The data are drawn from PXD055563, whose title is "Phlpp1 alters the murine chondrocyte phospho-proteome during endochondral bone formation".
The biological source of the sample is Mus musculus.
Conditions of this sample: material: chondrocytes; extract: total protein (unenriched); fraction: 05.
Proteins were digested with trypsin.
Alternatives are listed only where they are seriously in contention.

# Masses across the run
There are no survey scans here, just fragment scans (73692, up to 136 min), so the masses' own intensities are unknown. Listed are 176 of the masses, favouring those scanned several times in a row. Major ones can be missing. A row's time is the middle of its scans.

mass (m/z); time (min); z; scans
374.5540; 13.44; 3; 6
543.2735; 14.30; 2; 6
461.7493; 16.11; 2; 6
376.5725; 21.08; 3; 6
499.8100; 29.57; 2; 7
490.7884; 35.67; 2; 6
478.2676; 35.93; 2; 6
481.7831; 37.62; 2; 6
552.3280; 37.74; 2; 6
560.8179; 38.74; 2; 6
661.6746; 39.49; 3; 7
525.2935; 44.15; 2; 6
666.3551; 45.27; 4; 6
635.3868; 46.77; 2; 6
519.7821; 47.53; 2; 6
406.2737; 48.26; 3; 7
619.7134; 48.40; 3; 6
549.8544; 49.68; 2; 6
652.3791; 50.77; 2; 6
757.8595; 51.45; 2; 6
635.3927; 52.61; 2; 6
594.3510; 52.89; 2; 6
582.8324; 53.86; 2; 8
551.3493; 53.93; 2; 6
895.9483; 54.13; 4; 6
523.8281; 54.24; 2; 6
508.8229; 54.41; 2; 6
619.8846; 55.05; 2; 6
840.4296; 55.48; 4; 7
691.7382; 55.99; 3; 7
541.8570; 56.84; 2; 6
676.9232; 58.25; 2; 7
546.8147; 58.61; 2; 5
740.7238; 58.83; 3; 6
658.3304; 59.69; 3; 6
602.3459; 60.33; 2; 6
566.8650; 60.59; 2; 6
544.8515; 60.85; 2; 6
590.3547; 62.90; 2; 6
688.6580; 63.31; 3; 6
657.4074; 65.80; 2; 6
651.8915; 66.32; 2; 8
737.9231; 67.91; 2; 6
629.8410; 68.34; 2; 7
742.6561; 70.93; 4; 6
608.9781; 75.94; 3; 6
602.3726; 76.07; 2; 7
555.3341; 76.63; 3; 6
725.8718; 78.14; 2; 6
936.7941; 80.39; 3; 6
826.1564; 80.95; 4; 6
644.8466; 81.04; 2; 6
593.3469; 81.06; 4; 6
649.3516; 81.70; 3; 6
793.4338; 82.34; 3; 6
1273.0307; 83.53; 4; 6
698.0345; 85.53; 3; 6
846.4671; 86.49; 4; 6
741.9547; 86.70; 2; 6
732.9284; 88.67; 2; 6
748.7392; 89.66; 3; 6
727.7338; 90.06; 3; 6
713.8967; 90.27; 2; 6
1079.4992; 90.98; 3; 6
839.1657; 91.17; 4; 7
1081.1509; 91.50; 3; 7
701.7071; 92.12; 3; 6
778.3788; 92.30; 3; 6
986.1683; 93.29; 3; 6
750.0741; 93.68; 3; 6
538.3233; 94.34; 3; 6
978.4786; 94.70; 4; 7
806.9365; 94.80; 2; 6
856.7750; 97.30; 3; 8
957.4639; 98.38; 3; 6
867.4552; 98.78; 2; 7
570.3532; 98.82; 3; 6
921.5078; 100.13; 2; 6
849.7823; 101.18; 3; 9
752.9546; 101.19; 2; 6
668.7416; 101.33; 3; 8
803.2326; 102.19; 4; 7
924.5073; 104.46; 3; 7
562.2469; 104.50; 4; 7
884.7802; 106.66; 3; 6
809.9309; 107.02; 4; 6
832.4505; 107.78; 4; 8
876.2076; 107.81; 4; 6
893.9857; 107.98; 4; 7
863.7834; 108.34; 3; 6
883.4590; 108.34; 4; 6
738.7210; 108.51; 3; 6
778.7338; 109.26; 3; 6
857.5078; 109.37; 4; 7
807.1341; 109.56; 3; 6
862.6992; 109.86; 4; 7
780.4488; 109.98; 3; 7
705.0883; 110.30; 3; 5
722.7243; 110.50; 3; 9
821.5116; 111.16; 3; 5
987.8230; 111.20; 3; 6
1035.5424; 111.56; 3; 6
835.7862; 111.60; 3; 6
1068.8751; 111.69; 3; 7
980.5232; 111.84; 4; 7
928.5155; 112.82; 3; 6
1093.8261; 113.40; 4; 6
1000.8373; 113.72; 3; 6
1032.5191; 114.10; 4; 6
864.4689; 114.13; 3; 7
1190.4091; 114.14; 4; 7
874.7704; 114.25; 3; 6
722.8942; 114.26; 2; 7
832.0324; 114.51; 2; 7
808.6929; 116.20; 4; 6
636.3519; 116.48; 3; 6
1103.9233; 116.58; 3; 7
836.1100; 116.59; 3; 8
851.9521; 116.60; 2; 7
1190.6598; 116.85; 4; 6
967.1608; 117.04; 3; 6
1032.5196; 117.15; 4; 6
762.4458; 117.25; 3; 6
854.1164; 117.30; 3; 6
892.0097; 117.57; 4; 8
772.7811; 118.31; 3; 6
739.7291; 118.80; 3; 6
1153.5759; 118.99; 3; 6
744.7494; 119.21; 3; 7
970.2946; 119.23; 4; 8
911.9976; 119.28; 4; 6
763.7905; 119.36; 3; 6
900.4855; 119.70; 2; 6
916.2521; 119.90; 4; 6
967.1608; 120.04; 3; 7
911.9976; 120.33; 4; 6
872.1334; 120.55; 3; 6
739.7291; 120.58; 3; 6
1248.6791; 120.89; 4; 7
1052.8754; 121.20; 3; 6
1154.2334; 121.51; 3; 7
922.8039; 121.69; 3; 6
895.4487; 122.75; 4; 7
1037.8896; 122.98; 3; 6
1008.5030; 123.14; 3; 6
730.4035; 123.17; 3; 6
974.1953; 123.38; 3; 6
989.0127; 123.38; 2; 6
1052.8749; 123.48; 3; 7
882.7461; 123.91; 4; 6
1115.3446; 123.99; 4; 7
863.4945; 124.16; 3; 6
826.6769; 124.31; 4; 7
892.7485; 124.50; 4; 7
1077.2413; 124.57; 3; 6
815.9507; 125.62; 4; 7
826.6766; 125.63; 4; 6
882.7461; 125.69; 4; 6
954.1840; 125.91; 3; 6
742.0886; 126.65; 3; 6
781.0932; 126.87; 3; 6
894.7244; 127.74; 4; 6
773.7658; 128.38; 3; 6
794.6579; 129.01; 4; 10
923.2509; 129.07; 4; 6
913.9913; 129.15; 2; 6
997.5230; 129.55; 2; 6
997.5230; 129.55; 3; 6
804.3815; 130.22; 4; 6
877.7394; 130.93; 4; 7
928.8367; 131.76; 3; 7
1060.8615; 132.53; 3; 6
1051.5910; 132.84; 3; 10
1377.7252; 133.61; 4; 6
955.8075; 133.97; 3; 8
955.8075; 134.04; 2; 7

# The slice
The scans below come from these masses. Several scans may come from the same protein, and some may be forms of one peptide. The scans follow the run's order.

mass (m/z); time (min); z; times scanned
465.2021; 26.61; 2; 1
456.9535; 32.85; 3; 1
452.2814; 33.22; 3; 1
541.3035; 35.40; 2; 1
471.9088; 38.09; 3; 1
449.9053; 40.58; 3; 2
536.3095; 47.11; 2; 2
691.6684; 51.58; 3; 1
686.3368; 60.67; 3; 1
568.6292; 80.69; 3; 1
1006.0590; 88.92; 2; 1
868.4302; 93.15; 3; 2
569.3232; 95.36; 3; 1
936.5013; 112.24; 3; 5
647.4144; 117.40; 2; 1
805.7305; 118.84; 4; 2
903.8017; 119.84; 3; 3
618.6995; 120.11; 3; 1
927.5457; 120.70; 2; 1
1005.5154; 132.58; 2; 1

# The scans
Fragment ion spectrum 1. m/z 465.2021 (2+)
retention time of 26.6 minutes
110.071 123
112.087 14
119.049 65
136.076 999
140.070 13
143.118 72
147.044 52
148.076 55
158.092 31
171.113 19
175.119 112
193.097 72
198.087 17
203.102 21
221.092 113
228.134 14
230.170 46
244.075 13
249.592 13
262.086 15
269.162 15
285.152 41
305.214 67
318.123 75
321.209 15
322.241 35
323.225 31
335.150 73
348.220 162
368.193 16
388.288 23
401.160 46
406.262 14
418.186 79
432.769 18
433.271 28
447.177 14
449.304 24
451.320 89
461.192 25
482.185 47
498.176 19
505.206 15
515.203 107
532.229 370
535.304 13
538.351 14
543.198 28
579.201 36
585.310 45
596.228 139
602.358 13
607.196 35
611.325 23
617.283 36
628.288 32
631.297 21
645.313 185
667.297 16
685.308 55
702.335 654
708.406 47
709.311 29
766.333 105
Leading candidate: no peptide assigned

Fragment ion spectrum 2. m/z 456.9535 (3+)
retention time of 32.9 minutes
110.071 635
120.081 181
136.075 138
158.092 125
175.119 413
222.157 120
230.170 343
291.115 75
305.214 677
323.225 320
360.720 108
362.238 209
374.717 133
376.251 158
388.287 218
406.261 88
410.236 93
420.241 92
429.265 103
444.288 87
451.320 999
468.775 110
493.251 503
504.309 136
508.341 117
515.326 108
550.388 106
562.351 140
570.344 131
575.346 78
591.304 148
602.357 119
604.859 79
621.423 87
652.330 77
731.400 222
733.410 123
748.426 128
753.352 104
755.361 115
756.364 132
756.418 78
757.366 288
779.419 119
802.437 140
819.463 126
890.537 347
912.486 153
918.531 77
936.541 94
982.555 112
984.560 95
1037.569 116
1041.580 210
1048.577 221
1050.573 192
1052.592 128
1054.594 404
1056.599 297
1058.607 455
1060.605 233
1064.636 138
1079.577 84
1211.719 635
Leading candidate: [TMTpro]-RASEAVK[TMTpro]
P(correct): 85%
Also possible: something else [15%]
Protein: Mitochondrial proton/calcium exchanger protein (Letm1, Q9Z2I0)
What each peak is: 451.320 is y1 | 550.388 is y2 | 621.423 is y3 | 748.426 is b4 | 374.717 is b4^2+ | 819.463 is b5 | 410.236 is b5^2+ | 918.531 is b6 | 515.326 is b2-17 | 602.357 is b3-17 | 731.400 is b4-17 | 802.437 is b5-17 | 890.537 is a6 | 305.214 is intact tag

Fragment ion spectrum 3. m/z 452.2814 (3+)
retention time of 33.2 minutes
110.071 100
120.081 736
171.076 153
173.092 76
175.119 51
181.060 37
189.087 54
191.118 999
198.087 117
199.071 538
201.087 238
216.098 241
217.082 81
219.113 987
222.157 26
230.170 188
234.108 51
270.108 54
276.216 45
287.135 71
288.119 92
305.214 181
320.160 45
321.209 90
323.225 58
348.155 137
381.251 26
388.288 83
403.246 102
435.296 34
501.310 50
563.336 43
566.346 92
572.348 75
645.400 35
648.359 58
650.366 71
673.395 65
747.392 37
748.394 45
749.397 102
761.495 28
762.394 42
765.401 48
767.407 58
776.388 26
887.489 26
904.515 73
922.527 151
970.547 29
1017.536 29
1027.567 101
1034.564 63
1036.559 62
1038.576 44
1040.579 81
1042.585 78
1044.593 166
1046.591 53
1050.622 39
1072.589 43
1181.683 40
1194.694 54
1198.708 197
Leading candidate: [TMTpro]-RGATVDK[TMTpro]
P(correct): 90%
Protein: Pre-mRNA-processing-splicing factor 8 (Prpf8, Q99PV0)
What each peak is: 566.346 is y2 | 904.515 is b6 | 501.310 is b2-17 | 572.348 is b3-17 | 673.395 is b4-17 | 887.489 is b6-17 | 305.214 is intact tag

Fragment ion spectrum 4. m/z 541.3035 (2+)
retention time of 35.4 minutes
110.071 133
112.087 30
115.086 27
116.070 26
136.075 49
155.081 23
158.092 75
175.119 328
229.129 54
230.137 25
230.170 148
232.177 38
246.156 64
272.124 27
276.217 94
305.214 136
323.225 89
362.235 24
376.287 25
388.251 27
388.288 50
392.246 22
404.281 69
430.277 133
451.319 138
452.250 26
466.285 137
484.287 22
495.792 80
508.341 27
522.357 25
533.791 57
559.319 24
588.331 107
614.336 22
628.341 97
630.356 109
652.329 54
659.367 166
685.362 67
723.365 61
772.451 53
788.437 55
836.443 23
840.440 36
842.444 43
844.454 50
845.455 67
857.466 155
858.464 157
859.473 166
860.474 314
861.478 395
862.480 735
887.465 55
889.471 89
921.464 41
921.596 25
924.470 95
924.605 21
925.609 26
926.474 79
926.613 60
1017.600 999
Leading candidate: [TMTpro]-M[Oxidation]AEAIAR
P(correct): 95%
Protein: Pyrroline-5-carboxylate reductase 3 (Pycr3, Q9DCC4)
What each peak is: 175.119 is y1 | 246.156 is y2 | 430.277 is y4 | 559.319 is y5 | 630.356 is y6 | 452.250 is b1 | 652.329 is b3 | 723.365 is b4 | 836.443 is b5 | 158.092 is y1-17 | 229.129 is y2-17 | 588.331 is b3-64 | 659.367 is b4-64 | 772.451 is b5-64 | 889.471 is b6-18 | 112.087 is R-17 immonium | 305.214 is intact tag

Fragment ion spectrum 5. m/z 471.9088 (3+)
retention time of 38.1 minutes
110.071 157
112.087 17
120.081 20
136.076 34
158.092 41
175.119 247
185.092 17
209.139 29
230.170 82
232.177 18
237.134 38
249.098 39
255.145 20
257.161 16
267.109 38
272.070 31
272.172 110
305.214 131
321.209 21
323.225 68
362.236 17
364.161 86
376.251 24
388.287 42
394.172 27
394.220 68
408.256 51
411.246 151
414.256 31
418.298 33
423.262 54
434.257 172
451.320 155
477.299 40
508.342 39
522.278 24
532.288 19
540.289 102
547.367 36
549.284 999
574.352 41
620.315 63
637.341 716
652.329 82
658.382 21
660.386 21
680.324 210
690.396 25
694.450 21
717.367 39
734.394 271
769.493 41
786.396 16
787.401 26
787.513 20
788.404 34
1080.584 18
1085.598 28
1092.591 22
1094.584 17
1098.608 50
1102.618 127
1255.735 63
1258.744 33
Leading candidate: [TMTpro]-EDMPPEHVR
P(correct): 99%
Protein: Pre-mRNA-processing-splicing factor 8 (Prpf8, Q99PV0)
What each peak is: 175.119 is y1 | 411.246 is y3 | 540.289 is y4 | 637.341 is y5 | 734.394 is y6 | 434.257 is b1 | 549.284 is b2 | 680.324 is b3 | 158.092 is y1-17 | 257.161 is y2-17 | 394.220 is y3-17 | 522.278 is y4-18 | 717.367 is y6-17 | 652.329 is a3 | 209.139 is internal HV-28 | 237.134 is internal HV | 249.098 is internal EH-18 | 267.109 is internal EH | 364.161 is internal PEH | 110.071 is H immonium | 112.087 is R-17 immonium | 305.214 is intact tag

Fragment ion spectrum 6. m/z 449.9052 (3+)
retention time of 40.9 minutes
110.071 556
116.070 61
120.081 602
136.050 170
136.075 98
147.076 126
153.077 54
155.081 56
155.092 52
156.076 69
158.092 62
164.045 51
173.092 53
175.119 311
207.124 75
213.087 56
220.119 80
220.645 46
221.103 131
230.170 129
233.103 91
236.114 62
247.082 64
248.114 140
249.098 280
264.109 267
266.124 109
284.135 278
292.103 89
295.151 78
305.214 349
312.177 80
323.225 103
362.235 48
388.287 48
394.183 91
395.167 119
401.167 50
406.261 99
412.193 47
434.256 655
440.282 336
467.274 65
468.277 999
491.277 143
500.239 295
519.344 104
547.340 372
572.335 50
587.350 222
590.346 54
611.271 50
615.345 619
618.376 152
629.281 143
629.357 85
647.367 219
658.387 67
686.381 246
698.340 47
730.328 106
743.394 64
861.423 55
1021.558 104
Leading candidate: [TMTpro]-ELATEGMHR
P(correct): 99%
Protein: Leucine--tRNA ligase, cytoplasmic (Lars1, Q8BMJ2)
What each peak is: 175.119 is y1 | 312.177 is y2 | 500.239 is y4 | 629.281 is y5 | 730.328 is y6 | 434.256 is b1 | 547.340 is b2 | 618.376 is b3 | 158.092 is y1-17 | 295.151 is y2-17 | 611.271 is y5-18 | 406.261 is a1 | 519.344 is a2 | 110.071 is H immonium | 305.214 is intact tag

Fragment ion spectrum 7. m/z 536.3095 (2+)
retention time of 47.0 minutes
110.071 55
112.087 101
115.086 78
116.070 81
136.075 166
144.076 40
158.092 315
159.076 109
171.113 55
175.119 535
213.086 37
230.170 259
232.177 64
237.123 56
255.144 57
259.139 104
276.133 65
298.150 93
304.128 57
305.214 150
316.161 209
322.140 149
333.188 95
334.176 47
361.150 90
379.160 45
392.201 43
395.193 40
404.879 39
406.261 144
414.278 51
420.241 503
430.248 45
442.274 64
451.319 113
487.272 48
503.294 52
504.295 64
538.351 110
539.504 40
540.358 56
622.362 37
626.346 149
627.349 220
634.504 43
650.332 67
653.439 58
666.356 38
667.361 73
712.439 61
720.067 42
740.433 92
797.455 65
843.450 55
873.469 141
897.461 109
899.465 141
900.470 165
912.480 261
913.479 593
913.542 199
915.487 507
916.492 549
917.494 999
Leading candidate: [TMTpro]-TYGLGTR
P(correct): 95%
Protein: Leucine--tRNA ligase, cytoplasmic (Lars1, Q8BMJ2)
What each peak is: 175.119 is y1 | 333.188 is y3 | 503.294 is y5 | 666.356 is y6 | 406.261 is b1 | 626.346 is b3 | 158.092 is y1-17 | 259.139 is y2-17 | 316.161 is y3-17 | 112.087 is R-17 immonium | 136.075 is Y immonium | 305.214 is intact tag

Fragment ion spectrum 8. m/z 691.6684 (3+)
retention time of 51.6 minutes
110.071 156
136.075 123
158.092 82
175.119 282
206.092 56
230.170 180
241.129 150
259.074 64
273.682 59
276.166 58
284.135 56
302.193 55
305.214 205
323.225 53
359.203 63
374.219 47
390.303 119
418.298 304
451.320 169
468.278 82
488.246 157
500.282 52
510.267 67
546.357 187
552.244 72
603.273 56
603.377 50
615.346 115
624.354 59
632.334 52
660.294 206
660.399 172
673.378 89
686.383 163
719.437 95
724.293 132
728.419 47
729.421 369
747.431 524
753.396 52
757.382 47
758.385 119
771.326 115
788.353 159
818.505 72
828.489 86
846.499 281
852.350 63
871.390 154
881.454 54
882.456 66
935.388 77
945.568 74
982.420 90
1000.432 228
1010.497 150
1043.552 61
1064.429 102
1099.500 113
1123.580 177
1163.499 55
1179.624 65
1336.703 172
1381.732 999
Leading candidate: [TMTpro]-IQGGSVVEM[Oxidation]QGDEM[Oxidation]TR
P(correct): 99%
Protein: Isocitrate dehydrogenase [NADP] cytoplasmic (Idh1, O88844)
What each peak is: 175.119 is y1 | 276.166 is y2 | 552.244 is y4 | 724.293 is y6 | 852.350 is y7 | 418.298 is b1 | 546.357 is b2 | 603.377 is b3 | 660.399 is b4 | 747.431 is b5 | 846.499 is b6 | 945.568 is b7 | 158.092 is y1-17 | 359.203 is y3-64 | 488.246 is y4-64 | 603.273 is y5-64 | 660.294 is y6-64 | 788.353 is y7-64 | 935.388 is y8-64 | 1064.429 is y9-64 | 1163.499 is y10-64 | 729.421 is b5-18 | 828.489 is b6-18 | 390.303 is a1 | 719.437 is a5 | 818.505 is a6 | 305.214 is intact tag

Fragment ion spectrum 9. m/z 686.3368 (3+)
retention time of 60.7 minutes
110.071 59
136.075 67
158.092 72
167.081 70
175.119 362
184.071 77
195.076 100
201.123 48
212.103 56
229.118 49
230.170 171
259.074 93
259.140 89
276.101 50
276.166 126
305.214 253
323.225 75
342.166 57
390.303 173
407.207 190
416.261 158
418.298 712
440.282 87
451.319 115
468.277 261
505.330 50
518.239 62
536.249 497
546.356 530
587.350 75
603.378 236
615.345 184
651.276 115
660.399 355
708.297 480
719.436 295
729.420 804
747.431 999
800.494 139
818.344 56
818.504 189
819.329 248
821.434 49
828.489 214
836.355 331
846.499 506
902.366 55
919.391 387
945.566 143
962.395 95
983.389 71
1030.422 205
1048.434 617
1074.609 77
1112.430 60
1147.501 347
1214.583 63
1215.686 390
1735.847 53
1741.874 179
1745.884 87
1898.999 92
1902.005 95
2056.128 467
Compared with scan 8, this peptide measures about 15.99 Da lighter. The peaks in common include scan 8's b2, b3, b4, b5, b6, b7, y1 and y2. Moved by the same mass: scan 8's y4 to 536.249, y6 to 708.297, y7 to 836.355.
Leading candidate: [TMTpro]-IQGGSVVEM[Oxidation]QGDEMTR
P(correct): 99%
Protein: Isocitrate dehydrogenase [NADP] cytoplasmic (Idh1, O88844)
What each peak is: 175.119 is y1 | 276.166 is y2 | 407.207 is y3 | 536.249 is y4 | 651.276 is y5 | 708.297 is y6 | 836.355 is y7 | 983.389 is y8 | 1112.430 is y9 | 418.298 is b1 | 546.356 is b2 | 603.378 is b3 | 660.399 is b4 | 747.431 is b5 | 846.499 is b6 | 945.566 is b7 | 1074.609 is b8 | 158.092 is y1-17 | 259.140 is y2-17 | 518.239 is y4-18 | 818.344 is y7-18 | 819.329 is y7-17 | 919.391 is y8-64 | 1048.434 is y9-64 | 1147.501 is y10-64 | 729.420 is b5-18 | 828.489 is b6-18 | 390.303 is a1 | 719.436 is a5 | 818.504 is a6 | 201.123 is internal VE-28 | 229.118 is internal VE | 276.101 is internal M[Oxidation]Q | 305.214 is intact tag

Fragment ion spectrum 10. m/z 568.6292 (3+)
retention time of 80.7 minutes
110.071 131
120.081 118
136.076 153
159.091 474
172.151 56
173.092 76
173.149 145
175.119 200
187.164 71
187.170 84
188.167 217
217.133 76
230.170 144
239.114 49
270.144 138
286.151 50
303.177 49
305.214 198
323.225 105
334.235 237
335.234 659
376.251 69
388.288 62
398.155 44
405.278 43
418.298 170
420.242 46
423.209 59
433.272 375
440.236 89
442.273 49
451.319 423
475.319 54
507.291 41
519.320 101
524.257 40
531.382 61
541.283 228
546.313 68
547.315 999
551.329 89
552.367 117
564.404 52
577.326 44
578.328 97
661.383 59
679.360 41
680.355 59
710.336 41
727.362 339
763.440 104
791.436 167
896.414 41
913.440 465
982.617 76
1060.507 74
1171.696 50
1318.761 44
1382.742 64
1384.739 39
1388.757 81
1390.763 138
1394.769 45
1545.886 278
Leading candidate: [TMTpro]-QNPFWWTHQR
P(correct): 99%
Protein: Pre-mRNA-processing-splicing factor 8 (Prpf8, Q99PV0)
What each peak is: 175.119 is y1 | 303.177 is y2 | 440.236 is y3 | 541.283 is y4 | 727.362 is y5 | 913.440 is y6 | 1060.507 is y7 | 433.272 is b1 | 547.315 is b2 | 791.436 is b4 | 286.151 is y2-17 | 423.209 is y3-17 | 524.257 is y4-17 | 710.336 is y5-17 | 896.414 is y6-17 | 405.278 is a1 | 519.320 is a2 | 763.440 is a4 | 239.114 is internal TH | 110.071 is H immonium | 120.081 is F immonium | 159.091 is W immonium | 305.214 is intact tag

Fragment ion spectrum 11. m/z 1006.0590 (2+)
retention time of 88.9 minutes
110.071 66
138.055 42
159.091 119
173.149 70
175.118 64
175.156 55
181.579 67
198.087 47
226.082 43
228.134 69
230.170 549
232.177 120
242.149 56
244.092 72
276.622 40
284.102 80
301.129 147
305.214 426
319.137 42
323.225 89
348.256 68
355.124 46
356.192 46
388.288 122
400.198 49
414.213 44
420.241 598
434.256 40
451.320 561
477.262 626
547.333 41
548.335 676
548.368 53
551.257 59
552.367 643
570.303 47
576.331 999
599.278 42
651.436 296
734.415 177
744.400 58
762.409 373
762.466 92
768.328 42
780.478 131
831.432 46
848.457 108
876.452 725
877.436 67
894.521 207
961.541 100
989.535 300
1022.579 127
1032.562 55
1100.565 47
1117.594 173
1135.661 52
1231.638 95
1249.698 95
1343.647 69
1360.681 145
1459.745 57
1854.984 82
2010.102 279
Leading candidate: [TMTpro]-DGVWNLQNEVTK[TMTpro]
P(correct): 99%
Protein: Pre-mRNA-processing-splicing factor 8 (Prpf8, Q99PV0)
What each peak is: 451.320 is y1 | 552.367 is y2 | 651.436 is y3 | 780.478 is y4 | 894.521 is y5 | 1022.579 is y6 | 1135.661 is y7 | 1249.698 is y8 | 420.241 is b1 | 477.262 is b2 | 576.331 is b3 | 762.409 is b4 | 876.452 is b5 | 989.535 is b6 | 1117.594 is b7 | 1231.638 is b8 | 1360.681 is b9 | 1459.745 is b10 | 762.466 is y4-18 | 744.400 is b4-18 | 1100.565 is b7-17 | 1343.647 is b9-17 | 548.335 is a3 | 734.415 is a4 | 848.457 is a5 | 961.541 is a6 | 226.082 is internal NE-18 | 228.134 is internal NL | 242.149 is internal LQ | 244.092 is internal NE | 301.129 is internal WN | 356.192 is internal NLQ | 400.198 is internal VWN | 414.213 is internal WNL | 159.091 is W immonium | 305.214 is intact tag

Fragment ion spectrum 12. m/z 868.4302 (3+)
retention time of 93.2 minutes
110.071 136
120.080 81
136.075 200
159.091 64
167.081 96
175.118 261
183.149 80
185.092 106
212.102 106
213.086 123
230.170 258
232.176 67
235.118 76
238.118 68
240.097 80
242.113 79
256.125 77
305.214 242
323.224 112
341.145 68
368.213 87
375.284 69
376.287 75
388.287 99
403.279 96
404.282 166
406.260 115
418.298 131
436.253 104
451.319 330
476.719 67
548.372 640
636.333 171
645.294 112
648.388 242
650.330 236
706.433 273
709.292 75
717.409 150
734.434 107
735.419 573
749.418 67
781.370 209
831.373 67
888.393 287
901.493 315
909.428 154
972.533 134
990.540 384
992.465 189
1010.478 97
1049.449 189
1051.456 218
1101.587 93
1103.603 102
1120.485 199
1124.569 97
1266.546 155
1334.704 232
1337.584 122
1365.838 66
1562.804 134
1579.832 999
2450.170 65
Leading candidate: [TMTpro]-MAELGLNEHHQDEVINYMR
P(correct): 40%
Also possible: something else [60%]
What each peak is: 175.118 is y1 | 436.253 is b1 | 636.333 is b3 | 749.418 is b4 | 650.330 is b9^2+ | 110.071 is H immonium | 136.075 is Y immonium | 305.214 is intact tag

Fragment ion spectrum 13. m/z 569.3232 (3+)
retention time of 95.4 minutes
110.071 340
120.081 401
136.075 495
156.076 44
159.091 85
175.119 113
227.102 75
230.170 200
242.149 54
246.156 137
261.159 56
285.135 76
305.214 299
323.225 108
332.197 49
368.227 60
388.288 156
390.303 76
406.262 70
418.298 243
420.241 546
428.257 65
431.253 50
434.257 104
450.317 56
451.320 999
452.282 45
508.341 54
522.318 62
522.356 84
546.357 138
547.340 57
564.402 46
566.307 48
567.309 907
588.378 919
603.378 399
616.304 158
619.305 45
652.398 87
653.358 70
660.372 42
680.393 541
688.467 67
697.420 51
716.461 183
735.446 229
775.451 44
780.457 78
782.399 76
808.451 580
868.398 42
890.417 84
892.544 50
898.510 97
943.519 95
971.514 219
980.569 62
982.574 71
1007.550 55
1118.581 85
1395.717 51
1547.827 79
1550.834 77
Leading candidate: [TMTpro]-N[Deamidated]FIQYFHK[TMTpro]
P(correct): 99%
Protein: Eukaryotic translation initiation factor 3 subunit L (Eif3l, Q8QZY1)
What each peak is: 451.320 is y1 | 588.378 is y2 | 735.446 is y3 | 368.227 is y3^2+ | 898.510 is y4 | 420.241 is b1 | 567.309 is b2 | 680.393 is b3 | 808.451 is b4 | 971.514 is b5 | 1118.581 is b6 | 652.398 is a3 | 780.457 is a4 | 943.519 is a5 | 242.149 is internal IQ | 261.159 is internal FI | 285.135 is internal FH | 110.071 is H immonium | 120.081 is F immonium | 136.075 is Y immonium | 305.214 is intact tag

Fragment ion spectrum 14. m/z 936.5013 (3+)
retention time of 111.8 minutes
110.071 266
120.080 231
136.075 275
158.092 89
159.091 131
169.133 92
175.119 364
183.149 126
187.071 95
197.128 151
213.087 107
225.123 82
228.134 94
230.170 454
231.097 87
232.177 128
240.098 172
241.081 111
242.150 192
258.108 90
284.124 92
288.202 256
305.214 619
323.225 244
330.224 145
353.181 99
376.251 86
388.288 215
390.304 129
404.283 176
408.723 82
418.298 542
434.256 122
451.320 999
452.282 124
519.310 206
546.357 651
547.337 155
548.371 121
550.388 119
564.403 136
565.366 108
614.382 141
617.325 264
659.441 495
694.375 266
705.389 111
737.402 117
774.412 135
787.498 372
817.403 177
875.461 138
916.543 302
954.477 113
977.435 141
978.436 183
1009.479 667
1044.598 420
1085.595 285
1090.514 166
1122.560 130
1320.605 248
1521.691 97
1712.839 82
Leading candidate: [TMTpro]-ELM[Oxidation]GEEILGASLSAPLTC[Carbamidomethyl]YK[TMTpro] picked at isotope +1
P(correct): 99%
Protein: Leucine--tRNA ligase, cytoplasmic (Lars1, Q8BMJ2)
What each peak is: 451.320 is y1 | 614.382 is y2 | 774.412 is y3 | 875.461 is y4 | 1085.595 is y6 | 434.256 is b1 | 547.337 is b2 | 694.375 is b3 | 1009.479 is b6 | 1122.560 is b7 | 242.150 is internal LGA | 136.075 is Y immonium | 305.214 is intact tag

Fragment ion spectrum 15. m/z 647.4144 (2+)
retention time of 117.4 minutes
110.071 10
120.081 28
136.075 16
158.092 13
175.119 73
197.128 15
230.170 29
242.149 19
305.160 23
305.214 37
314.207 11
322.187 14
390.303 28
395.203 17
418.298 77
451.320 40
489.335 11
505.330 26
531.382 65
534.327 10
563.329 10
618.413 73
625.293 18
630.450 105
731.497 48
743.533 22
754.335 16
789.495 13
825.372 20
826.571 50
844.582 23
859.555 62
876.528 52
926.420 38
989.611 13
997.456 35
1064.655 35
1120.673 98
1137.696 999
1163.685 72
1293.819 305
Leading candidate: [TMTpro]-ISLIQIFR
P(correct): 99%
Protein: Pre-mRNA-processing-splicing factor 8 (Prpf8, Q99PV0)
What each peak is: 175.119 is y1 | 322.187 is y2 | 563.329 is y4 | 789.495 is y6 | 876.528 is y7 | 418.298 is b1 | 505.330 is b2 | 618.413 is b3 | 731.497 is b4 | 859.555 is b5 | 158.092 is y1-17 | 305.160 is y2-17 | 390.303 is a1 | 1293.819 is prec | 314.207 is internal SLI | 120.081 is F immonium | 305.214 is intact tag

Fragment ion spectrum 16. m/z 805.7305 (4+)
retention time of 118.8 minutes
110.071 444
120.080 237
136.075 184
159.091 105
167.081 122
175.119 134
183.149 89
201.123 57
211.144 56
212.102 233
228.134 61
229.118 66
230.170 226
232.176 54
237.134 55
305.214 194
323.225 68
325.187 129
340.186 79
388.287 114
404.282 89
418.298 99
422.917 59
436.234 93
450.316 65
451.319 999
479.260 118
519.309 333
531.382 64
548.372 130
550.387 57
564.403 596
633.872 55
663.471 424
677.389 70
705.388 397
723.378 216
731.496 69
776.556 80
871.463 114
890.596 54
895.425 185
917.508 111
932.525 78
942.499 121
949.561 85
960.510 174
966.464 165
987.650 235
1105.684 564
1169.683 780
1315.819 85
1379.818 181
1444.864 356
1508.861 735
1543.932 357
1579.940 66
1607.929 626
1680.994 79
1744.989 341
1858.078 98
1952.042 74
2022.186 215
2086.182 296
Leading candidate: [TMTpro]-K[TMTpro]GM[Oxidation]LDPLEVHLLDFPNIVIK[TMTpro]
P(correct): 99%
Protein: Pre-mRNA-processing-splicing factor 8 (Prpf8, Q99PV0)
What each peak is: 451.319 is y1 | 564.403 is y2 | 663.471 is y3 | 776.556 is y4 | 890.596 is y5 | 987.650 is y6 | 1169.683 is b5 | 633.872 is b6^2+ | 1379.818 is b7 | 1508.861 is b8 | 1607.929 is b9 | 1744.989 is b10 | 1858.078 is b11 | 2086.182 is b13 | 1105.684 is b5-64 | 1315.819 is b7-64 | 1444.864 is b8-64 | 1543.932 is b9-64 | 1680.994 is b10-64 | 2022.186 is b13-64 | 1579.940 is a9 | 183.149 is internal PL-28 | 201.123 is internal LD-28 | 211.144 is internal PL | 212.102 is internal PN | 228.134 is internal NI | 229.118 is internal LD | 237.134 is internal VH | 325.187 is internal PNI | 340.186 is internal PLE | 479.260 is internal LEVH | 110.071 is H immonium | 120.080 is F immonium | 305.214 is intact tag

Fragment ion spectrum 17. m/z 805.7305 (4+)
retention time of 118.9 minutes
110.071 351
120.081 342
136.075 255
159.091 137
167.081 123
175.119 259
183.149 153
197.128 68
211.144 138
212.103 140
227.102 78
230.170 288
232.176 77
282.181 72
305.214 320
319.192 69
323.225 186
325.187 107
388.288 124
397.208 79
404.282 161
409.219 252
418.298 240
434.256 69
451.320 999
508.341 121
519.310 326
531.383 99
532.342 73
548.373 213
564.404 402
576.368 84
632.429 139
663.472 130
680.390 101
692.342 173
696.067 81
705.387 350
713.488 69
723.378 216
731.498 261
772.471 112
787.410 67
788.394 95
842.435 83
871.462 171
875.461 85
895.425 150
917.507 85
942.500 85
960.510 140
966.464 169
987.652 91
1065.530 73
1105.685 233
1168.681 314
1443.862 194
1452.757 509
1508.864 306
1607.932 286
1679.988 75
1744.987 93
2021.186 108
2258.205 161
Same precursor as scan 16 and at about the same time. Shared peaks include scan 16's b8, b9, b10, y1, y2, y3 and y6.
Leading candidate: [TMTpro]-K[TMTpro]GM[Oxidation]LDPLEVHLLDFPNIVIK[TMTpro]
P(correct): 90%
Protein: Pre-mRNA-processing-splicing factor 8 (Prpf8, Q99PV0)
What each peak is: 451.320 is y1 | 564.404 is y2 | 663.472 is y3 | 987.652 is y6 | 1508.864 is b8 | 1607.932 is b9 | 1744.987 is b10 | 696.067 is b13^3+ | 1105.685 is b5-64 | 325.187 is internal PNI | 110.071 is H immonium | 120.081 is F immonium | 305.214 is intact tag

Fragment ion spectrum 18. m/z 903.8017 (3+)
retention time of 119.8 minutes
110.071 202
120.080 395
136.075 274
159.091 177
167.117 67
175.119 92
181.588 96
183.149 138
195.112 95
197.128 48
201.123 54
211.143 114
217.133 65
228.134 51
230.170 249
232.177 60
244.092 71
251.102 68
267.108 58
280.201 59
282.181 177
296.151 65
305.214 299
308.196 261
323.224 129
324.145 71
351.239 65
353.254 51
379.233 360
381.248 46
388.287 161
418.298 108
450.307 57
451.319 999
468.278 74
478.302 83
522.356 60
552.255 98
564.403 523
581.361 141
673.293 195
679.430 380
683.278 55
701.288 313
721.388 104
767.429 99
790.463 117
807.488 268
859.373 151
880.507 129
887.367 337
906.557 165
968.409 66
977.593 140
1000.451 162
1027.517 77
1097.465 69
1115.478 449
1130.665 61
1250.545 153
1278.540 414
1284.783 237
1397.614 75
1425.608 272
Leading candidate: FSEAEHWLDYFPPLAVQDLK[TMTpro]
P(correct): 99%
Protein: Leucine--tRNA ligase, cytoplasmic (Lars1, Q8BMJ2)
What each peak is: 451.319 is y1 | 564.403 is y2 | 679.430 is y3 | 807.488 is y4 | 906.557 is y5 | 977.593 is y6 | 1284.783 is y9 | 701.288 is b6 | 887.367 is b7 | 1000.451 is b8 | 1115.478 is b9 | 1278.540 is b10 | 1425.608 is b11 | 790.463 is y4-17 | 683.278 is b6-18 | 1097.465 is b9-18 | 673.293 is a6 | 859.373 is a7 | 1250.545 is a10 | 1397.614 is a11 | 167.117 is internal PP-28 | 183.149 is internal PL-28 | 195.112 is internal PP | 211.143 is internal PL | 228.134 is internal VQ | 244.092 is internal QD | 267.108 is internal EH | 282.181 is internal PLA | 296.151 is internal HW-28 | 308.196 is internal PPL | 324.145 is internal HW | 379.233 is internal PPLA | 381.248 is internal PLAV | 478.302 is internal PPLAV | 552.255 is internal HWLD | 110.071 is H immonium | 120.080 is F immonium | 136.075 is Y immonium | 159.091 is W immonium | 305.214 is intact tag

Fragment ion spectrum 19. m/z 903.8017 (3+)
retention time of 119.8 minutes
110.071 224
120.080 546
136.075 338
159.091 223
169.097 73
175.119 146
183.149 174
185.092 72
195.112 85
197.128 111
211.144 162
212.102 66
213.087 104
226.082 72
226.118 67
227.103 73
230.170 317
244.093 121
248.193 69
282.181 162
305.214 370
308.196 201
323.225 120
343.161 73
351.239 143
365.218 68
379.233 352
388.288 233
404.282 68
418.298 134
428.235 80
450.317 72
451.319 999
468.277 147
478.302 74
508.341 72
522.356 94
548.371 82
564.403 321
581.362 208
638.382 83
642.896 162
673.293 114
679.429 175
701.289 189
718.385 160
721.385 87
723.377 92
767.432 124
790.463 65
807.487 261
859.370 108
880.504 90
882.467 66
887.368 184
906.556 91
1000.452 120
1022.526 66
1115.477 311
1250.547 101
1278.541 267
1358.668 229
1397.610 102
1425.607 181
Same precursor as scan 18 and at about the same time. Shared peaks include scan 18's b9, b10, b11, y1, y2, y3, y4 and y5.
Leading candidate: FSEAEHWLDYFPPLAVQDLK[TMTpro]
P(correct): 99%
Protein: Leucine--tRNA ligase, cytoplasmic (Lars1, Q8BMJ2)
What each peak is: 451.319 is y1 | 564.403 is y2 | 679.429 is y3 | 807.487 is y4 | 906.556 is y5 | 642.896 is y9^2+ | 701.289 is b6 | 887.368 is b7 | 1000.452 is b8 | 1115.477 is b9 | 1278.541 is b10 | 1425.607 is b11 | 790.463 is y4-17 | 673.293 is a6 | 859.370 is a7 | 1250.547 is a10 | 1397.610 is a11 | 183.149 is internal PL-28 | 195.112 is internal PP | 211.144 is internal PL | 244.093 is internal QD | 282.181 is internal PLA | 308.196 is internal PPL | 343.161 is internal VQD | 379.233 is internal PPLA | 478.302 is internal PPLAV | 110.071 is H immonium | 120.080 is F immonium | 136.075 is Y immonium | 159.091 is W immonium | 305.214 is intact tag

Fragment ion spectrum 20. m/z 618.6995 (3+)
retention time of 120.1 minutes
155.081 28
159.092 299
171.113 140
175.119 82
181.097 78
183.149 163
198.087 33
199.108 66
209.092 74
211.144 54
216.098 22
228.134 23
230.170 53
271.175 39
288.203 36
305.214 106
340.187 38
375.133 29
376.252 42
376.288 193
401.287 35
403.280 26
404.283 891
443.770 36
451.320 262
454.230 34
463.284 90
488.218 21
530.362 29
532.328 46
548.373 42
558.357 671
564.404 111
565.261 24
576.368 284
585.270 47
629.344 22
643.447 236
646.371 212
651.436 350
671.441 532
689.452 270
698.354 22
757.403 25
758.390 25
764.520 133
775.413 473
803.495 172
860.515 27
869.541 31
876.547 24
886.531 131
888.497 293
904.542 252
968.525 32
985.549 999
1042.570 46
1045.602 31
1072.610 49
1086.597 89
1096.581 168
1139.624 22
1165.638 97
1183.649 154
Leading candidate: [TMTpro]-VPGLPTPIENMILR
P(correct): 99%
Protein: Pre-mRNA-processing-splicing factor 8 (Prpf8, Q99PV0)
What each peak is: 175.119 is y1 | 288.203 is y2 | 401.287 is y3 | 532.328 is y4 | 646.371 is y5 | 775.413 is y6 | 888.497 is y7 | 985.549 is y8 | 1086.597 is y9 | 1183.649 is y10 | 404.283 is b1 | 558.357 is b3 | 671.441 is b4 | 869.541 is b6 | 271.175 is y2-17 | 629.344 is y5-17 | 757.403 is y6-18 | 758.390 is y6-17 | 968.525 is y8-17 | 1165.638 is y10-18 | 376.288 is a1 | 530.362 is a3 | 643.447 is a4 | 155.081 is internal PG | 171.113 is internal GL | 181.097 is internal PT-18 | 183.149 is internal LP-28 | 199.108 is internal PT | 211.144 is internal LP | 340.187 is internal PIE | 375.133 is internal ENM | 454.230 is internal PIEN | 488.218 is internal IENM | 585.270 is internal PIENM | 698.354 is internal PIENMI | 305.214 is intact tag

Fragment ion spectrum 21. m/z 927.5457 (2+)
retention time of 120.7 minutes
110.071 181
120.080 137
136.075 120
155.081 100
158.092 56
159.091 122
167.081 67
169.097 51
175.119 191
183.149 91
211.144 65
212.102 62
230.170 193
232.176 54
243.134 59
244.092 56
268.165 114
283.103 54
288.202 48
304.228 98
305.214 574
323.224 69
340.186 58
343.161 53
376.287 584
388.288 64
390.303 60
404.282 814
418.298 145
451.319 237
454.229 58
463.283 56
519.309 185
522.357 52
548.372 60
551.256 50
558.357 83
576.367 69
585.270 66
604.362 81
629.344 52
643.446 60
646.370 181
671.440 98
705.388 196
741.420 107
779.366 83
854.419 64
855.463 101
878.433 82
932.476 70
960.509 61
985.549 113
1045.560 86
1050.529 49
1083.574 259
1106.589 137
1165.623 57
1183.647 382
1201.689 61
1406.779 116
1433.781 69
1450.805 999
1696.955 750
The same neutral mass as scan 20, at another charge. The peaks in common include scan 20's b1, b3, b4, y1, y2, y5, y8 and y10.
Leading candidate: [TMTpro]-VPGLPTPIENMILR
P(correct): 99%
Protein: Pre-mRNA-processing-splicing factor 8 (Prpf8, Q99PV0)
What each peak is: 175.119 is y1 | 288.202 is y2 | 646.370 is y5 | 985.549 is y8 | 1183.647 is y10 | 1450.805 is y13 | 404.282 is b1 | 558.357 is b3 | 671.440 is b4 | 158.092 is y1-17 | 629.344 is y5-17 | 1433.781 is y13-17 | 376.287 is a1 | 643.446 is a4 | 268.165 is internal PGL | 340.186 is internal PIE | 454.229 is internal PIEN | 585.270 is internal PIENM | 305.214 is intact tag

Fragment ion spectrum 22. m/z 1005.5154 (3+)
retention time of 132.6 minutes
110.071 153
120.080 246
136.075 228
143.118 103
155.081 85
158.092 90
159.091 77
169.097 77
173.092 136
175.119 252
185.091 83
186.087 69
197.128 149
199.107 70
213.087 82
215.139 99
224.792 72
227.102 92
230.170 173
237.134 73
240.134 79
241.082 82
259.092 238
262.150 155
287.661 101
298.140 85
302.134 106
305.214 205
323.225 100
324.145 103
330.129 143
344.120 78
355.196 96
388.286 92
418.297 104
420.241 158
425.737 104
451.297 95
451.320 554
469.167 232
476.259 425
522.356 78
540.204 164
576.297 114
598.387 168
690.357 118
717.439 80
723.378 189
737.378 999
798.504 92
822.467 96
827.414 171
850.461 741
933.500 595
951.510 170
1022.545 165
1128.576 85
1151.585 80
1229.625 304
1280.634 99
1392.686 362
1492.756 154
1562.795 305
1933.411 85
Leading candidate: [TMTpro]-DGPYITAEEAVAVYTTTVHWLESR picked at isotope +2
P(correct): 99%
Protein: Pre-mRNA-processing-splicing factor 8 (Prpf8, Q99PV0)
What each peak is: 175.119 is y1 | 262.150 is y2 | 690.357 is y5 | 827.414 is y6 | 1128.576 is y9 | 1229.625 is y10 | 1392.686 is y11 | 1562.795 is y13 | 420.241 is b1 | 737.378 is b4 | 850.461 is b5 | 951.510 is b6 | 1022.545 is b7 | 1151.585 is b8 | 1280.634 is b9 | 158.092 is y1-17 | 933.500 is b6-18 | 822.467 is a5 | 155.081 is internal GP | 173.092 is internal TA | 197.128 is internal IT-18 | 215.139 is internal IT | 237.134 is internal VH | 241.082 is internal EE-18 | 259.092 is internal EE | 302.134 is internal TAE | 324.145 is internal HW | 330.129 is internal AEE | 110.071 is H immonium | 136.075 is Y immonium | 159.091 is W immonium | 305.214 is intact tag

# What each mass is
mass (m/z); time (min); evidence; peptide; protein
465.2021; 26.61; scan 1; unknown; -
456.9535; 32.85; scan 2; [TMTpro]-RASEAVK[TMTpro]; Letm1
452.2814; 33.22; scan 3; [TMTpro]-RGATVDK[TMTpro]; Prpf8
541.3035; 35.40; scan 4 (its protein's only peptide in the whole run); [TMTpro]-M[Oxidation]AEAIAR; Pycr3 (rests on one peptide)
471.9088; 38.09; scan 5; [TMTpro]-EDMPPEHVR; Prpf8
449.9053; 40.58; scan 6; [TMTpro]-ELATEGMHR; Lars1
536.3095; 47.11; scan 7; [TMTpro]-TYGLGTR; Lars1
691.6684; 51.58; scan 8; [TMTpro]-IQGGSVVEM[Oxidation]QGDEM[Oxidation]TR; Idh1
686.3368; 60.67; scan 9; [TMTpro]-IQGGSVVEM[Oxidation]QGDEMTR; Idh1
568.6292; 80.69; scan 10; [TMTpro]-QNPFWWTHQR; Prpf8
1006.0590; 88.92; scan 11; [TMTpro]-DGVWNLQNEVTK[TMTpro]; Prpf8
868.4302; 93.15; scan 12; [TMTpro]-MAELGLNEHHQDEVINYMR (only a guess); -
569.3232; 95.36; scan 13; [TMTpro]-N[Deamidated]FIQYFHK[TMTpro]; Eif3l
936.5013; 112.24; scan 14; [TMTpro]-ELM[Oxidation]GEEILGASLSAPLTC[Carbamidomethyl]YK[TMTpro] picked at isotope +1; Lars1
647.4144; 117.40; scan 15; [TMTpro]-ISLIQIFR; Prpf8
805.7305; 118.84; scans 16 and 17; [TMTpro]-K[TMTpro]GM[Oxidation]LDPLEVHLLDFPNIVIK[TMTpro]; Prpf8
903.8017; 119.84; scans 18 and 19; FSEAEHWLDYFPPLAVQDLK[TMTpro]; Lars1
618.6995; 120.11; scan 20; [TMTpro]-VPGLPTPIENMILR; Prpf8
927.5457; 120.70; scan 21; [TMTpro]-VPGLPTPIENMILR; Prpf8
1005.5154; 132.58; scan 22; [TMTpro]-DGPYITAEEAVAVYTTTVHWLESR picked at isotope +2; Prpf8

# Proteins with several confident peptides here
- Scans 3, 5, 10, 11, 15, 16, 17, 20, 21 and 22: 8 peptides of Pre-mRNA-processing-splicing factor 8 (Prpf8, Q99PV0). These scans cover residues 59-67, 728-741, 763-769, 797-820, 1211-1222, 1450-1459, 1571-1578 and 1866-1885 of its 2335 residues.
- Scans 6, 7, 14, 18 and 19: 4 peptides of Leucine--tRNA ligase, cytoplasmic (Lars1, Q8BMJ2). These scans cover residues 176-195, 353-372, 578-584 and 839-847 of its 1178 residues.